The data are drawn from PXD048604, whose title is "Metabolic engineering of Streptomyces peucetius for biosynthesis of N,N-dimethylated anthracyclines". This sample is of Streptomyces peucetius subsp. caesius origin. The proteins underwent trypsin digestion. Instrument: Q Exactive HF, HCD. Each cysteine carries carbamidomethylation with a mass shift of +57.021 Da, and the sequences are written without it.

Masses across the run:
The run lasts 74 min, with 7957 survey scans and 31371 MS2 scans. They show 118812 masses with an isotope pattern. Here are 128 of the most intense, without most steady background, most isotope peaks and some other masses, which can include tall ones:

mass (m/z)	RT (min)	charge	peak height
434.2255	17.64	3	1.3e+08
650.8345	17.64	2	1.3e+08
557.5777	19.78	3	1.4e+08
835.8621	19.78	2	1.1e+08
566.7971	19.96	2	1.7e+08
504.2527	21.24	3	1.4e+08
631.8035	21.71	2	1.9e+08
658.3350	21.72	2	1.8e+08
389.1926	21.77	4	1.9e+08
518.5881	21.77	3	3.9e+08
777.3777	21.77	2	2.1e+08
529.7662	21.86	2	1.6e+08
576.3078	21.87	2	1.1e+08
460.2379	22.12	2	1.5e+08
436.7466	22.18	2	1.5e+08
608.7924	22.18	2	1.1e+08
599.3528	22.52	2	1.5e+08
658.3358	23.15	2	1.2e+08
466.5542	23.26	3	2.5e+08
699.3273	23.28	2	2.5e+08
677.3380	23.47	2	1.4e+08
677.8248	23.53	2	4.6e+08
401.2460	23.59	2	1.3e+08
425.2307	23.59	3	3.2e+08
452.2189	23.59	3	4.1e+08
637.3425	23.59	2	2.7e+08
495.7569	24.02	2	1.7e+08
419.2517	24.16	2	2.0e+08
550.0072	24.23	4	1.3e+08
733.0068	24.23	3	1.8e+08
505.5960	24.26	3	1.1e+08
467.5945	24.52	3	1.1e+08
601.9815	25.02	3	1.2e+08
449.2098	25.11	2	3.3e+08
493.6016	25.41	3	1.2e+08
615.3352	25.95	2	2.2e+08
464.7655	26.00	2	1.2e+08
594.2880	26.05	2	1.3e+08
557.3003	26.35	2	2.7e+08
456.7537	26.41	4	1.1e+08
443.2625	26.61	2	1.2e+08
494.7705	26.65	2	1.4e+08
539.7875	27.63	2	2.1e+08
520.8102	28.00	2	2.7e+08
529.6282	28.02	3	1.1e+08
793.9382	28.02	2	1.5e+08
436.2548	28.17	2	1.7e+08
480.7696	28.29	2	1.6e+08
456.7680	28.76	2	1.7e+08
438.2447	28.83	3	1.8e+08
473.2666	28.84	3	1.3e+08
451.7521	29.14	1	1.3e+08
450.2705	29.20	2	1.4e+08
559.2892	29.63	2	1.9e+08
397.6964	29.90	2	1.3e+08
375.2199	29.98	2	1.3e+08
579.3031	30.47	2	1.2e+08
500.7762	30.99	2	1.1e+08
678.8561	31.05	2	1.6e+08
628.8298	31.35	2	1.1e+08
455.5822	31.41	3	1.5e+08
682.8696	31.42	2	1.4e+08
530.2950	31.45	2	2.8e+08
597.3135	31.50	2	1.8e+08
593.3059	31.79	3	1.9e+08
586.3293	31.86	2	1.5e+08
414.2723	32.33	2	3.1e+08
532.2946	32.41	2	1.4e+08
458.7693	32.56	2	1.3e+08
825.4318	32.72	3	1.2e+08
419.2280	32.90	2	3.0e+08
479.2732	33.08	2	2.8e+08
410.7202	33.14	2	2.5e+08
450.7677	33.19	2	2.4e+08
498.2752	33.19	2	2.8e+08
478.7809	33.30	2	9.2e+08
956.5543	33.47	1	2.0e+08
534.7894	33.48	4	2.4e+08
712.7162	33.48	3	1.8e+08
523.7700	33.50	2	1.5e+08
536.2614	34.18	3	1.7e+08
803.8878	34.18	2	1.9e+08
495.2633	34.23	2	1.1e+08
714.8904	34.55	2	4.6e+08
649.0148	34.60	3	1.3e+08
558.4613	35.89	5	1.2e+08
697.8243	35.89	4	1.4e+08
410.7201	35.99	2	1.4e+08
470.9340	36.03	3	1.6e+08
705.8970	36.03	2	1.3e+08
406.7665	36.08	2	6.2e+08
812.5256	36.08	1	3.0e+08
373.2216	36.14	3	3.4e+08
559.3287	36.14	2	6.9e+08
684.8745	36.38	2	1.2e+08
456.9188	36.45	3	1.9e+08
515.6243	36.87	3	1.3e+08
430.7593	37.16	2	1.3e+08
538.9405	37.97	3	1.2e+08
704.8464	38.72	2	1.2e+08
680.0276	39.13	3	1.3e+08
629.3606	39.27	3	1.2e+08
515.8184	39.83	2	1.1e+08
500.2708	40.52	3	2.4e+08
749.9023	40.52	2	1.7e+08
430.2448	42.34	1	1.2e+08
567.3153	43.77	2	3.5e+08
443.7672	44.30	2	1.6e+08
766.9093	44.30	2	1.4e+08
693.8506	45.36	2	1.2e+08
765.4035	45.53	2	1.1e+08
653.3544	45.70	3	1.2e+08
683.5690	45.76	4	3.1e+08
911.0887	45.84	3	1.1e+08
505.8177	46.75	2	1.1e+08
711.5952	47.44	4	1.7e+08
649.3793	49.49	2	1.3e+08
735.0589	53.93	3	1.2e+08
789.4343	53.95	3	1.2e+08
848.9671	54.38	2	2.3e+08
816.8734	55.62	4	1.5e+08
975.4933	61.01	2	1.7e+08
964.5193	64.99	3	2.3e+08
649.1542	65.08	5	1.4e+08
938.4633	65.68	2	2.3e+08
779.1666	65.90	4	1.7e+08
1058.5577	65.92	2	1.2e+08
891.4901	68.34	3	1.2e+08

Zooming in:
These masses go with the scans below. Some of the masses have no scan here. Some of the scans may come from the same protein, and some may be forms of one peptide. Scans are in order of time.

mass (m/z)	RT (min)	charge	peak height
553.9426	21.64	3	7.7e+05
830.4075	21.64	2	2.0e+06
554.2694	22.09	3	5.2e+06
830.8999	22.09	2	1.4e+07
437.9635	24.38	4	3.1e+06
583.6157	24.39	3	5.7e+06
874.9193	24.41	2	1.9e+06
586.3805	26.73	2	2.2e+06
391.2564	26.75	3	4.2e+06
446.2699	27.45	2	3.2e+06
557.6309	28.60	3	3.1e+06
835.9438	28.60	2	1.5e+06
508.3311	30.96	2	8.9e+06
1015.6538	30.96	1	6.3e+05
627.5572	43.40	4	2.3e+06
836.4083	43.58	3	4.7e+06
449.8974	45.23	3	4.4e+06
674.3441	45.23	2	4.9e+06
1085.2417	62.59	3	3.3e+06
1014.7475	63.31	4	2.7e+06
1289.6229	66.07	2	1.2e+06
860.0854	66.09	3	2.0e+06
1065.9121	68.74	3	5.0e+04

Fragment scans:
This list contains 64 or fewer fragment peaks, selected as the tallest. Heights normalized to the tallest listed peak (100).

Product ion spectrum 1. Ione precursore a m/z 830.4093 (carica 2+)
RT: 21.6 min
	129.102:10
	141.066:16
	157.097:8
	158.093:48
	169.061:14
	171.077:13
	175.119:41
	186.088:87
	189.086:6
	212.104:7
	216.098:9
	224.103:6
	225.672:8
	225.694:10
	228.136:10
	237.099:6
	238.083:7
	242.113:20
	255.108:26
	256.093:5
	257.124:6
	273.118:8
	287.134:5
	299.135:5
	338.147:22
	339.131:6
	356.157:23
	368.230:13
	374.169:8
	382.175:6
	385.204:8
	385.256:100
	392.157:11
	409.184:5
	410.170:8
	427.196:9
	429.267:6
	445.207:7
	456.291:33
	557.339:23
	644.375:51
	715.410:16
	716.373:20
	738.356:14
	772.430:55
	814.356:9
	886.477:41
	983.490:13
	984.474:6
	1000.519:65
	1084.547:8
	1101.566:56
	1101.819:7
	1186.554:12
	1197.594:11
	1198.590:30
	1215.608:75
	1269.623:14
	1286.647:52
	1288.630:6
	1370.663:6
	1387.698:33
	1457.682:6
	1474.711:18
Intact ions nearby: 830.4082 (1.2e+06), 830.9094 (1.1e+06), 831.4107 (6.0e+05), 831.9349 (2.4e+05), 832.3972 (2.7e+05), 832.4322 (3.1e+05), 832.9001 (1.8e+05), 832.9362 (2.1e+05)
Ranking:
#1 NASTANTNNGASTAPLR (high)
Explained peaks: a2 158.093; b2-NH3 169.061; internal ST-H2O 171.077; y1 175.119; b2 186.088; internal ST 189.086; internal NT 216.098; b3-H2O 255.108; b3-NH3 256.093; b3 273.118; internal TAN 287.134; b4-H2O 356.157; y3-NH3 368.230; b4 374.169; y3 385.256; b5-H2O 427.196; b5 445.207; y4 456.291; y5 557.339; y6 644.375; y7 715.410; y8 772.430; y9 886.477; y10-NH3 983.490; y10 1000.519; y11-NH3 1084.547; y11 1101.566; y12-H2O 1197.594; y12-NH3 1198.590; y12 1215.608; y13-NH3 1269.623; y13 1286.647; y14-NH3 1370.663; y14 1387.698; y15 1474.711

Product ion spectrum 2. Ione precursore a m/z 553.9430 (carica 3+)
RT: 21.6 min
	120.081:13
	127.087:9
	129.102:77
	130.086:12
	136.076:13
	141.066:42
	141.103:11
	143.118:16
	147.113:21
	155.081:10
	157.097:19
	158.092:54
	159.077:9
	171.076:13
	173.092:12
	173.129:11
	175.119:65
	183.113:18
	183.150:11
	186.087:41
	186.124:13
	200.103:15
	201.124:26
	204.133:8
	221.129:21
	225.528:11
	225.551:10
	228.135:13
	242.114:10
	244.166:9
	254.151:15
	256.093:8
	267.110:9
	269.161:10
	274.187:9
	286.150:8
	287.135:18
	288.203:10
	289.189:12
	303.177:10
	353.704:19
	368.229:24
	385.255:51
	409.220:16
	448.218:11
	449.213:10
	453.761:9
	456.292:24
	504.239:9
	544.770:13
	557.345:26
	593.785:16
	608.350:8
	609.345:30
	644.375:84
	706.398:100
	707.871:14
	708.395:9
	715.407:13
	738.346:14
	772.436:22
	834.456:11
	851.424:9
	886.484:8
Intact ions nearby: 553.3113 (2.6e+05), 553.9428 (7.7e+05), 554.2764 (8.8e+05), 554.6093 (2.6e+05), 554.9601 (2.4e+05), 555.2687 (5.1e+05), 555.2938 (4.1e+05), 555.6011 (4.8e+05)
Same neutral mass as scan 1, in a different charge state and at about the same time. Recurring here: scan 1's y1, y3, y4, y5, y6, y7, y8 and y9.
Ranking:
#1 NASTANTNNGASTAPLR (high)
Explained peaks: a2 158.092; y1 175.119; b2 186.087; b3-NH3 256.093; internal TAN 287.135; y2 288.203; y3-NH3 368.229; y3 385.255; y4 456.292; y5 557.345; y6 644.375; y7 715.407; y8 772.436; y9 886.484

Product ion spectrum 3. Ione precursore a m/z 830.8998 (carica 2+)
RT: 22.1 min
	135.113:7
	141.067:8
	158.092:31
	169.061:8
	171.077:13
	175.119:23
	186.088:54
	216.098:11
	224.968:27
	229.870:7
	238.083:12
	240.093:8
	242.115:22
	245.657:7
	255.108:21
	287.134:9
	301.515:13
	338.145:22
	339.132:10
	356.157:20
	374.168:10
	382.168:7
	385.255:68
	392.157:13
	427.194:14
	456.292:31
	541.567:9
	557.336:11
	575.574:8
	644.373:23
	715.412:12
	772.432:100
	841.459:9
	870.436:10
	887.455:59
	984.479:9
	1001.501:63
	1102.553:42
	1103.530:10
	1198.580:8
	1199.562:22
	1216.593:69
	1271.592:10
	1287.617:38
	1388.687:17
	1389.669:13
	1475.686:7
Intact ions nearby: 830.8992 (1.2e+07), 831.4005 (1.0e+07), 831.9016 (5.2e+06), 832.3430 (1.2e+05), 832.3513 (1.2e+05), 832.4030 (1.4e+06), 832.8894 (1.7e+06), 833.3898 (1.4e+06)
Compared with scan 2, the neutral mass is about 0.98 Da heavier. Recurring here: that scan's b2, y1, y3, y4, y5, y6, y7 and y8. Moved by the same mass: that scan's y9 to 887.455.
Ranking:
#1 NASTANTNN[Deamidated]GASTAPLR (high)
Explained peaks: a2 158.092; b2-NH3 169.061; y1 175.119; b2 186.088; internal NT 216.098; b3-H2O 255.108; internal TAN 287.134; b4-H2O 356.157; b4 374.168; y3 385.255; b5-H2O 427.194; y4 456.292; y5 557.336; y6 644.373; y7 715.412; y8 772.432; y9-NH3 870.436; y9 887.455; y10-NH3 984.479; y10 1001.501; y11 1102.553; y12-H2O 1198.580; y12-NH3 1199.562; y12 1216.593; y13 1287.617; y14 1388.687; y15 1475.686

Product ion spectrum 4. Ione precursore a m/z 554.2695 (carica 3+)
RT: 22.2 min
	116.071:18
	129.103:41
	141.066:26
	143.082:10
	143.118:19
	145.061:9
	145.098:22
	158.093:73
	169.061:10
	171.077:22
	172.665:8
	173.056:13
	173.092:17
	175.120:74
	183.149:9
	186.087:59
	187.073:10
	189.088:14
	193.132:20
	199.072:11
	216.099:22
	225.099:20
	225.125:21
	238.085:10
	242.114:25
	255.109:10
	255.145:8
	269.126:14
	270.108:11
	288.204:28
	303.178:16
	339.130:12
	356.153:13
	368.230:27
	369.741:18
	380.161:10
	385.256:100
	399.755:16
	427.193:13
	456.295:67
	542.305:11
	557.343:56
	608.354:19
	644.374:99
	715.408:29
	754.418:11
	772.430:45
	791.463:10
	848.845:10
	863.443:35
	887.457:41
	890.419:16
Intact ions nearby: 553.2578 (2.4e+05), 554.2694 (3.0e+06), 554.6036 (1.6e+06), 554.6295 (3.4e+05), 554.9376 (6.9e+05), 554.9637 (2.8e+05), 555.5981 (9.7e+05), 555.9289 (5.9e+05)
Same neutral mass as scan 3, at another charge and at about the same time. Recurring here: that scan's y1, y3, y4, y5, y6, y7, y8 and y9.
Ranking:
#1 NASTANTNN[Deamidated]GASTAPLR (fairly high)
Explained peaks: internal N[Deamidated]G-CO 145.061; internal TA-CO 145.098; a2 158.093; b2-NH3 169.061; internal ST-H2O 171.077; internal N[Deamidated]G 173.056; internal TA 173.092; y1 175.120; b2 186.087; internal ST 189.088; y3^2+ 193.132; internal NT 216.099; b3-H2O 255.109; y2 288.204; b4-H2O 356.153; y3-NH3 368.230; y3 385.256; b5-H2O 427.193; y4 456.295; y5 557.343; y6 644.374; y7 715.408; y8-H2O 754.418; y8 772.430; y9 887.457

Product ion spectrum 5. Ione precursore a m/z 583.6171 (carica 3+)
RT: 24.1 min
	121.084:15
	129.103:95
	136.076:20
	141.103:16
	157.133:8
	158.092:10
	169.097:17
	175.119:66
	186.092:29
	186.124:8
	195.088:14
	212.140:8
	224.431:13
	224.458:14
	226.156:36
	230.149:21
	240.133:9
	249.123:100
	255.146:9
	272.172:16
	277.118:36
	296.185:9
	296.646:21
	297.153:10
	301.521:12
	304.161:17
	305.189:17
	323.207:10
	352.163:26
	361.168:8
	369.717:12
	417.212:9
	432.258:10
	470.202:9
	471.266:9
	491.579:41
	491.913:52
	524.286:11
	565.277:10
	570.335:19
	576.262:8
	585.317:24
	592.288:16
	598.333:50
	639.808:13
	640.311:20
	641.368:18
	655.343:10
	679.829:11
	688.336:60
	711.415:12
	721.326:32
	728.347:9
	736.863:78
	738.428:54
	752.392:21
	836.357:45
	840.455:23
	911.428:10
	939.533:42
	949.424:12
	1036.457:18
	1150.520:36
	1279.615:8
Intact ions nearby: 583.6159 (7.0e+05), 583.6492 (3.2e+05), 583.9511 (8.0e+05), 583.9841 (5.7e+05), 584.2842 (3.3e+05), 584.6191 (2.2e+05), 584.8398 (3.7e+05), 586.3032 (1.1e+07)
Ranking:
#1 FEPPKNSIDECKER (high)
Explained peaks: y1-NH3 158.092; y1 175.119; internal PK 226.156; a2 249.123; b2 277.118; y4^2+ 296.646; y2 304.161; internal PPK 323.207; y5-H2O^2+ 352.163; y5^2+ 361.168; y3 432.258; y12^3+ 491.579; y12^3+ isotope 491.913; internal PPKNS 524.286; y4 592.288; y10^2+ 639.808; y10^2+ isotope 640.311; internal PKNSID 655.343; y11-NH3^2+ 679.829; y11^2+ 688.336; y5 721.326; y12-NH3^2+ 728.347; y12^2+ 736.863; y6 836.357; y9 1150.520

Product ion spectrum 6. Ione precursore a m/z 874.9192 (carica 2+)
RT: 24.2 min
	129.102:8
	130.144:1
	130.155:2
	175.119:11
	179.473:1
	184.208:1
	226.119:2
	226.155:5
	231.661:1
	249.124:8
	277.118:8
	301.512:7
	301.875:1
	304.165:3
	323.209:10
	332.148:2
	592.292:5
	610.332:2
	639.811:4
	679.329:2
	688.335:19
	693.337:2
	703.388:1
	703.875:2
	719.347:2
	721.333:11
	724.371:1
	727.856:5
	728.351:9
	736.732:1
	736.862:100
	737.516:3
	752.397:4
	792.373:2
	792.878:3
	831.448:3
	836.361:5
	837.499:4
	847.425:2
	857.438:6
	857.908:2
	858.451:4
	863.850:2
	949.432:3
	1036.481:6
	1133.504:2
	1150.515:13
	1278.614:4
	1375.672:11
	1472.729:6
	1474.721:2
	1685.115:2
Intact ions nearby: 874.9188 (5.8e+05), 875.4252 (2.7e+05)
The same neutral mass as scan 5, at another charge and at about the same time. The peaks in common include that scan's y2, y4, y5, y6, y9, y10^2+, y11^2+ and y12^2+.
Ranking:
#1 FEPPKNSIDECKER (high)
Explained peaks: y1 175.119; internal PK 226.155; a2 249.124; b2 277.118; y2 304.165; internal PPK 323.209; y4 592.292; y10^2+ 639.811; y11-H2O^2+ 679.329; y11^2+ 688.335; y5 721.333; y12-H2O^2+ 727.856; y12-NH3^2+ 728.351; y12^2+ 736.862; y13-H2O^2+ 792.373; y13-NH3^2+ 792.878; y6 836.361; y7 949.432; y8 1036.481; y9-NH3 1133.504; y9 1150.515; y10 1278.614; y11 1375.672; y12 1472.729

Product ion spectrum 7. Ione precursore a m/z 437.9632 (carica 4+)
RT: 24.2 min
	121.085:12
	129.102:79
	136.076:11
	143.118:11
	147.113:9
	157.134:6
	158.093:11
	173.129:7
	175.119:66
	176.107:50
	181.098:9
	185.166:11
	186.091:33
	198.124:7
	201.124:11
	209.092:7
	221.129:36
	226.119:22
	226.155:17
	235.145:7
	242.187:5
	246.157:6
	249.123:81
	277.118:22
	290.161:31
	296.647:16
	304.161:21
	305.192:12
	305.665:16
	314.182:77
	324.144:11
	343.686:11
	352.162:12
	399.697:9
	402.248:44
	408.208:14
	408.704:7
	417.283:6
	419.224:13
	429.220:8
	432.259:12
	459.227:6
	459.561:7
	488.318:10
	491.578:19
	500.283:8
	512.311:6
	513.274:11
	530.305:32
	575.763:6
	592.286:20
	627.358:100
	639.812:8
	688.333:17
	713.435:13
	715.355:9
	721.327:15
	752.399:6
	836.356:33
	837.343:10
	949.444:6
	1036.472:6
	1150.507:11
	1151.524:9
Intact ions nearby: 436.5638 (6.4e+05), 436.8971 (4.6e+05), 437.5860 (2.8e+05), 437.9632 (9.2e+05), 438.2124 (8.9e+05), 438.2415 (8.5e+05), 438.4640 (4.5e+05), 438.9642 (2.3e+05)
The same neutral mass as scan 6, at another charge and at about the same time. The peaks in common include that scan's y4, y5, y6, y7, y8, y9, y10^2+ and y11^2+.
Ranking:
#1 FEPPKNSIDECKER (high)
Explained peaks: y1-NH3 158.093; y1 175.119; a2 249.123; b2 277.118; y4^2+ 296.647; y2 304.161; y5-H2O^2+ 352.162; y3 432.259; y11^3+ 459.227; y11^3+ isotope 459.561; y12^3+ 491.578; y9^2+ 575.763; y4 592.286; y10^2+ 639.812; y11^2+ 688.333; y5 721.327; y6 836.356; y7 949.444; y8 1036.472; y9 1150.507

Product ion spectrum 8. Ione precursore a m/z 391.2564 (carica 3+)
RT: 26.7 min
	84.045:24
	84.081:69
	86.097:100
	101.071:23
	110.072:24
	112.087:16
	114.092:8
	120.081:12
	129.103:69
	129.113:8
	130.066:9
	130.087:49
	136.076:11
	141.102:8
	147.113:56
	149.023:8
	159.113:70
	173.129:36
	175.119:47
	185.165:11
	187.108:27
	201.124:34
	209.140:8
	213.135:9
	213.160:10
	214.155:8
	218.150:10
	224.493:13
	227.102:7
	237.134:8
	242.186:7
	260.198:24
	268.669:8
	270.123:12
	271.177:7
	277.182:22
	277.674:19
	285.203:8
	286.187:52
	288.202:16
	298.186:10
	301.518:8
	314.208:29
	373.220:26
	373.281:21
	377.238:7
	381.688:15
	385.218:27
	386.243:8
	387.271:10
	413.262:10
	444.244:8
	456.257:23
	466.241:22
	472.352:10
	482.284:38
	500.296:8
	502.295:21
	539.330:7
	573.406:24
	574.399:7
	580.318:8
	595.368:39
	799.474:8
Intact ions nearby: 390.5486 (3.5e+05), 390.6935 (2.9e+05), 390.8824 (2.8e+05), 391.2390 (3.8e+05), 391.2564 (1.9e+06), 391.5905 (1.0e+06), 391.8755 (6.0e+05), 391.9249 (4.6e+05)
Ranking:
#1 RKQSVTVLLK (high)
Explained peaks: Q-NH3 immonium 84.045; K-NH3 immonium 84.081; L/I immonium 86.097; Q immonium 101.071; R-NH3 immonium 112.087; y1-H2O 129.103; a1 129.113; y1-NH3 130.087; y1 147.113; y2-H2O 242.186; y2 260.198; b2 285.203; internal TVL 314.208; y3 373.281; b3 413.262; y4 472.352; b4-H2O 482.284; b4 500.296; y5 573.406; b7 799.474

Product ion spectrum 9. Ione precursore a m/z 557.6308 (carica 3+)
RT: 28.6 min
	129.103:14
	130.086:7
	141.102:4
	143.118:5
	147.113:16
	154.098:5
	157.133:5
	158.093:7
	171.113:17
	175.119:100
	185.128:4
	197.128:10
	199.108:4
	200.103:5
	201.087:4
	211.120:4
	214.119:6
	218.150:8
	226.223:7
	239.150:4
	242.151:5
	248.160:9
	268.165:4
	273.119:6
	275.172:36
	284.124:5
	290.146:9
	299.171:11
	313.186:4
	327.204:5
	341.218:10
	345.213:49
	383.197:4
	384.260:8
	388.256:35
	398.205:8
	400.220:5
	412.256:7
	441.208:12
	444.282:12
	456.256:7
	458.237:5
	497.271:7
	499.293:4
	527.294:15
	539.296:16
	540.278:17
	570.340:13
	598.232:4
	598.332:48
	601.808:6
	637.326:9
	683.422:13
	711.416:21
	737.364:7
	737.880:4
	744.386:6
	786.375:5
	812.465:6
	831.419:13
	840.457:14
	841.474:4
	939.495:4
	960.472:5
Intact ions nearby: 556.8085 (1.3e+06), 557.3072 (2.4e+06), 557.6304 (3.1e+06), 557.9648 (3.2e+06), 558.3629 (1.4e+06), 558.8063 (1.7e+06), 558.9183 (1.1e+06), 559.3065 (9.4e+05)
Ranking:
#1 ARVEAALESGQDVPTK (high)
Explained peaks: y1-H2O 129.103; y1-NH3 130.086; y1 147.113; b2-NH3 211.120; y2 248.160; internal SGQ 273.119; y3-H2O 327.204; y3 345.213; y4 444.282; b4 456.256; b5 527.294; a6 570.340; b6 598.332; a7 683.422; b7 711.416; y7 744.386; a8 812.465; y8 831.419; b8 840.457; y9 960.472

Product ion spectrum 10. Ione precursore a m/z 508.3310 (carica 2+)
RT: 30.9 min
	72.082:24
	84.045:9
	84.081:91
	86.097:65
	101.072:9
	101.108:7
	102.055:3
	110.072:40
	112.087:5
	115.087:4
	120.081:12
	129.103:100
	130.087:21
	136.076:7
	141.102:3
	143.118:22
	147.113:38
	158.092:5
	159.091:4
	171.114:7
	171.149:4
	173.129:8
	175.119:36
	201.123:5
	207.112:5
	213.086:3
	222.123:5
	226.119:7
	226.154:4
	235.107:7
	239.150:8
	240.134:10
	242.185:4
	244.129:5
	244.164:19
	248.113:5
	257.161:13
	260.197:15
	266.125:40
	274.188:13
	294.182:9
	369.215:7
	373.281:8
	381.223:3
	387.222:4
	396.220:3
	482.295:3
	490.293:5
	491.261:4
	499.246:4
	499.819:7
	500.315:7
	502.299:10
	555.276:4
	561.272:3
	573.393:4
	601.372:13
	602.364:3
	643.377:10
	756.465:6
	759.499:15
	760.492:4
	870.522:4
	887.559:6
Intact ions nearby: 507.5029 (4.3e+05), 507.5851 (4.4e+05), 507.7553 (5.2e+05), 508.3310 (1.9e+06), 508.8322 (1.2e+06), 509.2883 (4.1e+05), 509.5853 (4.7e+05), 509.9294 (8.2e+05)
Compared with scan 8, this peptide measures about 156.10 Da lighter. The peaks in common include that scan's y1, y2, y3 and y5. Shifted by that mass: scan 8's b3 to 257.161 (b2 here), b7 to 643.377 (b6 here).
Ranking:
#1 KQSVTVLLK (high)
Explained peaks: V immonium 72.082; Q-NH3 immonium 84.045; K-NH3 immonium 84.081; L/I immonium 86.097; Q immonium 101.072; a1 101.108; y1-H2O 129.103; y1-NH3 130.087; y1 147.113; b2-H2O 239.150; b2-NH3 240.134; y2-H2O 242.185; b2 257.161; y2 260.197; y3 373.281; internal SVTV 387.222; precursor-NH3^2+ 499.819; y5 573.393; b6 643.377; b7 756.465; y7 759.499; y8 887.559

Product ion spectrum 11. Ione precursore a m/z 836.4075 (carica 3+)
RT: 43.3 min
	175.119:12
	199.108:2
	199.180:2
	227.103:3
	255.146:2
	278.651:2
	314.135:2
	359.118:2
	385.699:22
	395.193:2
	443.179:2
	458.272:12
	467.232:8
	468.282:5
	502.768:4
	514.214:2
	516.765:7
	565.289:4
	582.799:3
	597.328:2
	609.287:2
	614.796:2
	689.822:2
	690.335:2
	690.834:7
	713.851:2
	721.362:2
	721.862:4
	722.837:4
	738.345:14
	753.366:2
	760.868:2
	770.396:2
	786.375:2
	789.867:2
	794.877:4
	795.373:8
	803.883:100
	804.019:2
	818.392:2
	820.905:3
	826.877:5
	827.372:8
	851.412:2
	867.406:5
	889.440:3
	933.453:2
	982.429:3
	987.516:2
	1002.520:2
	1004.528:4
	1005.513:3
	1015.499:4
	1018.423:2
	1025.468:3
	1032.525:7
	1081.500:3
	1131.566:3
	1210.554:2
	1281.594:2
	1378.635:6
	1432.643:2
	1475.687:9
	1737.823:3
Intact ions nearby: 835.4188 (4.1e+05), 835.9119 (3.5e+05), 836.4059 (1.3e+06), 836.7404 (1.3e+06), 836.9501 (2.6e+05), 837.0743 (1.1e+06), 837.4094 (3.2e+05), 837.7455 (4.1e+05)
Ranking:
#1 RRGGEVDYVPPAEVDYMDVSPR (high)
Explained peaks: y1 175.119; y2-NH3 255.146; b5^2+ 278.651; b7^2+ 385.699; internal PPAE 395.193; y4 458.272; b8^2+ 467.232; b9^2+ 516.765; b10^2+ 565.289; internal PPAEVD 609.287; y12^2+ 689.822; b13^2+ 713.851; y13^2+ 738.345; b7-NH3 753.366; b7 770.396; b15^2+ 820.905; y7 867.406; b8 933.453; y8 982.429; a9 1004.528; b9-NH3 1015.499; b18^2+ 1025.468; b9 1032.525; y9 1081.500; y10 1210.554; y11 1281.594; y12 1378.635; y13 1475.687; y15 1737.823

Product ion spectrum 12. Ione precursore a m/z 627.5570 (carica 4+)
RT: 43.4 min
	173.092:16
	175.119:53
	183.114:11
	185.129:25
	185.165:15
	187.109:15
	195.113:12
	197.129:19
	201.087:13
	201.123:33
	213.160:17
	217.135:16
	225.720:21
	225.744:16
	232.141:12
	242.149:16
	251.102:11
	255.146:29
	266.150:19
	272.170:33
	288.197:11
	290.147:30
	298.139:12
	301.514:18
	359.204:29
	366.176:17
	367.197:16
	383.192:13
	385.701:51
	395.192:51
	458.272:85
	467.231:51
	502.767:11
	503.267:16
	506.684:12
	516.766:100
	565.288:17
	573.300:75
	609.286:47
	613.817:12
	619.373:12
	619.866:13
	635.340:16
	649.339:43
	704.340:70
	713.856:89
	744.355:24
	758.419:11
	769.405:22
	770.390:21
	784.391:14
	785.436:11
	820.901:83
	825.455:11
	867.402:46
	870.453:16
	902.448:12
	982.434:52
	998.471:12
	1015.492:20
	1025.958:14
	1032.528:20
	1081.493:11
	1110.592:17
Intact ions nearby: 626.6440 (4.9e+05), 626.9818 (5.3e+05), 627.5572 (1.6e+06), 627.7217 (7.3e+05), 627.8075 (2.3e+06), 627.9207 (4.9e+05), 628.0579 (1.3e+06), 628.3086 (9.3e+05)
The same neutral mass as scan 11, at another charge and at about the same time. Shared peaks include scan 11's b10^2+, b13^2+, b15^2+, y1, y4, y7, y8 and y9.
Ranking:
#1 RRGGEVDYVPPAEVDYMDVSPR (high)
Explained peaks: internal AE-CO 173.092; y1 175.119; internal VS 187.109; internal PP 195.113; internal VP 197.129; internal AE 201.087; y2-NH3 255.146; internal PPA 266.150; y2 272.170; internal PAE 298.139; y3 359.204; b7^2+ 385.701; internal PPAE 395.192; y4 458.272; b8^2+ 467.231; b9^2+ 516.766; b10^2+ 565.288; y5 573.300; internal PPAEVD 609.286; b11^2+ 613.817; b12^2+ 649.339; y6 704.340; b13^2+ 713.856; b7 770.390; b15^2+ 820.901; y7 867.402; b16^2+ 902.448; y8 982.434; b9-NH3 1015.492; b9 1032.528; y9 1081.493

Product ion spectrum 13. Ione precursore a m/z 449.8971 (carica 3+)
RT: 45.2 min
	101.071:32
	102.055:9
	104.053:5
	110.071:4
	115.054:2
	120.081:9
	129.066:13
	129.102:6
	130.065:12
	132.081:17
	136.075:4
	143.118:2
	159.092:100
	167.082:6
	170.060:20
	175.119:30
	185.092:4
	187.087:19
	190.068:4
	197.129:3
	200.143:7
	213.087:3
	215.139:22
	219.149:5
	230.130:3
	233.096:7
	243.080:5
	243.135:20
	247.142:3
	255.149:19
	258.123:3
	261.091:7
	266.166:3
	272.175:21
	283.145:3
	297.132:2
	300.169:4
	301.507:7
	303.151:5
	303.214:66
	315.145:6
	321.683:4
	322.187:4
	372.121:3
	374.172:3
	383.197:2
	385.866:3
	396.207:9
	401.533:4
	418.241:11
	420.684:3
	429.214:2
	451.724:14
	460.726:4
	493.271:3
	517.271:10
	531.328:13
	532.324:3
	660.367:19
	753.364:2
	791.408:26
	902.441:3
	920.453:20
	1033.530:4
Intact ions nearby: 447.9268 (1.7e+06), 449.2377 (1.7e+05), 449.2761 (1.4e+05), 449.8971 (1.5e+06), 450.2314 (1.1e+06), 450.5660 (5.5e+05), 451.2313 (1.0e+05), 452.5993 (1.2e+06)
Ranking:
#1 GAWLEMEIDKR (high)
Explained peaks: a2 101.071; E immonium 102.055; M immonium 104.053; b2 129.066; W immonium 159.092; y1 175.119; internal LE-CO 215.139; internal AW-CO 230.130; internal EM-CO 233.096; internal EM-H2O 243.080; internal LE 243.135; internal AW 258.123; internal EM 261.091; y4^2+ 266.166; internal WL-CO 272.175; b3-H2O 297.132; internal WL 300.169; y2 303.214; b3 315.145; y5-H2O^2+ 321.683; internal LEM 374.172; y6^2+ 396.207; y3 418.241; internal WLE 429.214; y7-H2O^2+ 451.724; y7^2+ 460.726; y8^2+ 517.271; y4 531.328; y5 660.367; y6 791.408; y7-H2O 902.441; y7 920.453; y8 1033.530

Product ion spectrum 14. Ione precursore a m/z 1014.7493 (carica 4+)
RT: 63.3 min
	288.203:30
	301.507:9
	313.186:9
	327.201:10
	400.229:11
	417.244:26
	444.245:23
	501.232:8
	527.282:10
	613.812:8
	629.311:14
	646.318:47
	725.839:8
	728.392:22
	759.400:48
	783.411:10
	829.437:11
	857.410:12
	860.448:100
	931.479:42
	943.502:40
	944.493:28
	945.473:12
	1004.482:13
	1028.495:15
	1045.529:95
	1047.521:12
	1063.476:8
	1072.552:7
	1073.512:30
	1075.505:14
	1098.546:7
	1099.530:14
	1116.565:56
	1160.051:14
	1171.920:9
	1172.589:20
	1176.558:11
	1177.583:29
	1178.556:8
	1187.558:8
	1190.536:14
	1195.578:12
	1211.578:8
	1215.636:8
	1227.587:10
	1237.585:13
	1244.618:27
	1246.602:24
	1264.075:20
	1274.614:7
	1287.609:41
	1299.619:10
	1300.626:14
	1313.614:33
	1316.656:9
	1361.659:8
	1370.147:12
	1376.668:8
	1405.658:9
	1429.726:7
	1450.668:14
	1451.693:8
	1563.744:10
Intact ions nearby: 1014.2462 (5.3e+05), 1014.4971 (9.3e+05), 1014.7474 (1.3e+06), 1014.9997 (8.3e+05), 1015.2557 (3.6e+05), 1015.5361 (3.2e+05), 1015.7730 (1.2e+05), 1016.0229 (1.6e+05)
Ranking:
#1 KVTDGQVTDEVDYLTADEEDRFVIAQANATLNDELR as its M+2 isotope (high)
Explained peaks: y2 288.203; internal IAQ 313.186; y3 417.244; b4 444.245; y11-H2O^2+ 613.812; y5 646.318; b13^2+ 725.839; b7 728.392; y6 759.400; b8 829.437; y7 860.448; y8 931.479; y9-NH3 1028.495; y9 1045.529; b10 1073.512; y10-H2O 1098.546; y10-NH3 1099.530; y10 1116.565; y20^2+ 1160.051; b11 1172.589; b21^2+ 1190.536; y21^2+ 1195.578; y11-NH3 1227.587; y22-NH3^2+ 1237.585; y11 1244.618; b22^2+ 1264.075; b12 1287.609; b23^2+ 1313.614; b24-NH3^2+ 1361.659; b24^2+ 1370.147; b25^2+ 1405.658; b13 1450.668; b14 1563.744

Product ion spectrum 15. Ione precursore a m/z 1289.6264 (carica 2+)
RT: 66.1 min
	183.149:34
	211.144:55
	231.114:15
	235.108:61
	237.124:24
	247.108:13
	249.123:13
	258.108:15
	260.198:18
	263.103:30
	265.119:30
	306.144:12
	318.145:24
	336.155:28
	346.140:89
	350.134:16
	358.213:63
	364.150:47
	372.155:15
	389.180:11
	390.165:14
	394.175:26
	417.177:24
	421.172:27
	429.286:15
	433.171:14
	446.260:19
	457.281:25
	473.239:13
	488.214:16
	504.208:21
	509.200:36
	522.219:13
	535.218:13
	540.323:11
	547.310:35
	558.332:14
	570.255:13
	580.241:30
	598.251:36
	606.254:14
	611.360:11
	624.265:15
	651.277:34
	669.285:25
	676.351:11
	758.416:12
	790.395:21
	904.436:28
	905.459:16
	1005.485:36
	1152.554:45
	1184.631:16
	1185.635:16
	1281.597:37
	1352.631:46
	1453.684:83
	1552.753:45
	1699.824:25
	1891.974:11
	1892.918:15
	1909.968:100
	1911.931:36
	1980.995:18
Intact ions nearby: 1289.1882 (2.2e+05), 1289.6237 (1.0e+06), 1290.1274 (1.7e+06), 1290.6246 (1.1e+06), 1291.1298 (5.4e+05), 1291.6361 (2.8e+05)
Ranking:
#1 DFTYAAPLFVTAEFTNNETGEIK (high)
Explained peaks: internal PL-CO 183.149; internal PL 211.144; internal FT-H2O 231.114; a2 235.108; internal TY-CO 237.124; internal TY-H2O 247.108; internal FT 249.123; y2 260.198; b2 263.103; internal TY 265.119; internal YAA 306.144; a3 336.155; b3-H2O 346.140; internal PLF 358.213; b3 364.150; y4 446.260; internal PLFV 457.281; b4-H2O 509.200; y5 547.310; internal PLFVT 558.332; a5 570.255; b5-H2O 580.241; b5 598.251; b6-H2O 651.277; b6 669.285; y6 676.351; y7 790.395; y8 904.436; y9 1005.485; y10 1152.554; y11 1281.597; y12 1352.631; y13 1453.684; y14 1552.753; y15 1699.824; y17-NH3 1892.918; y17 1909.968; y18 1980.995

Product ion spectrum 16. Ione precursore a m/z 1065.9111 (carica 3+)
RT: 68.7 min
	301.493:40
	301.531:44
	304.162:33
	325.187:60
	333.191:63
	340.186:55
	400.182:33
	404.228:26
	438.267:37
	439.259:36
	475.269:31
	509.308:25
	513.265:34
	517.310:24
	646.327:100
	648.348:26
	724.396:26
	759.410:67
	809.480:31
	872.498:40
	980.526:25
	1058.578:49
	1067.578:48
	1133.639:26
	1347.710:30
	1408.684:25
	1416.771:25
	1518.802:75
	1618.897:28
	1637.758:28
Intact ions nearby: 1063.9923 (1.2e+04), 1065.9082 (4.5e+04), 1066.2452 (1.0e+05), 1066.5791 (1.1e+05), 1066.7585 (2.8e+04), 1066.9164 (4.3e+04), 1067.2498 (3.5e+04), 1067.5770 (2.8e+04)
Ranking:
#1 IKEPLEVPNLLALQTESFDWLLGNAAWK (fairly high)
Explained peaks: internal PNL 325.187; y2 333.191; internal EPL 340.186; y3 404.228; internal PNLL 438.267; y4 475.269; internal PNLLA 509.308; y6 646.327; y7 759.410; b7 809.480; y8 872.498; y9 1058.578; b10 1133.639

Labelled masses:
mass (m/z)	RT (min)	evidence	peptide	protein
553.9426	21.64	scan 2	NASTANTNNGASTAPLR	rpoB
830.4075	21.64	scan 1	NASTANTNNGASTAPLR	rpoB
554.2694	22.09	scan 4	NASTANTNN[Deamidated]GASTAPLR	rpoB
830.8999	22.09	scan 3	NASTANTNN[Deamidated]GASTAPLR	rpoB
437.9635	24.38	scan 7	FEPPKNSIDECKER	rpoB
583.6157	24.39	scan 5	FEPPKNSIDECKER	rpoB
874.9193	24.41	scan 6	FEPPKNSIDECKER	rpoB
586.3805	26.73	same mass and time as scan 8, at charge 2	RKQSVTVLLK	rpoB
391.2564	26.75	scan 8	RKQSVTVLLK	rpoB
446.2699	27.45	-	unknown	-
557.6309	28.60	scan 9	ARVEAALESGQDVPTK	rpoB
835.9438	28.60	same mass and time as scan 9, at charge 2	ARVEAALESGQDVPTK	rpoB
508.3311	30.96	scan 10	KQSVTVLLK	rpoB
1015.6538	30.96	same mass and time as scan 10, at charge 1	KQSVTVLLK	rpoB
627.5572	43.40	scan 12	RRGGEVDYVPPAEVDYMDVSPR	a variant or close relative of rpoB
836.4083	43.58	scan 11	RRGGEVDYVPPAEVDYMDVSPR	a variant or close relative of rpoB
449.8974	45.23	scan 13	GAWLEMEIDKR	rpoB
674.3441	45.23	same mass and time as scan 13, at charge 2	GAWLEMEIDKR	rpoB
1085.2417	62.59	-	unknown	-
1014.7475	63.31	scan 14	KVTDGQVTDEVDYLTADEEDRFVIAQANATLNDELR as its M+2 isotope	a variant or close relative of rpoB
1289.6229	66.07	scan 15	DFTYAAPLFVTAEFTNNETGEIK	rpoB
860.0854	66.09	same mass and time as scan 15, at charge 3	DFTYAAPLFVTAEFTNNETGEIK	rpoB
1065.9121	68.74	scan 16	IKEPLEVPNLLALQTESFDWLLGNAAWK	rpoB

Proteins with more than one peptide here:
- Scans 1, 2, 3, 4, 5, 6, 7, 8, 9, 10, 11, 12, 13, 14, 15 and 16: 10 peptides of DNA-directed RNA polymerase subunit beta (rpoB, A0ABY6IC83) or of its close relatives.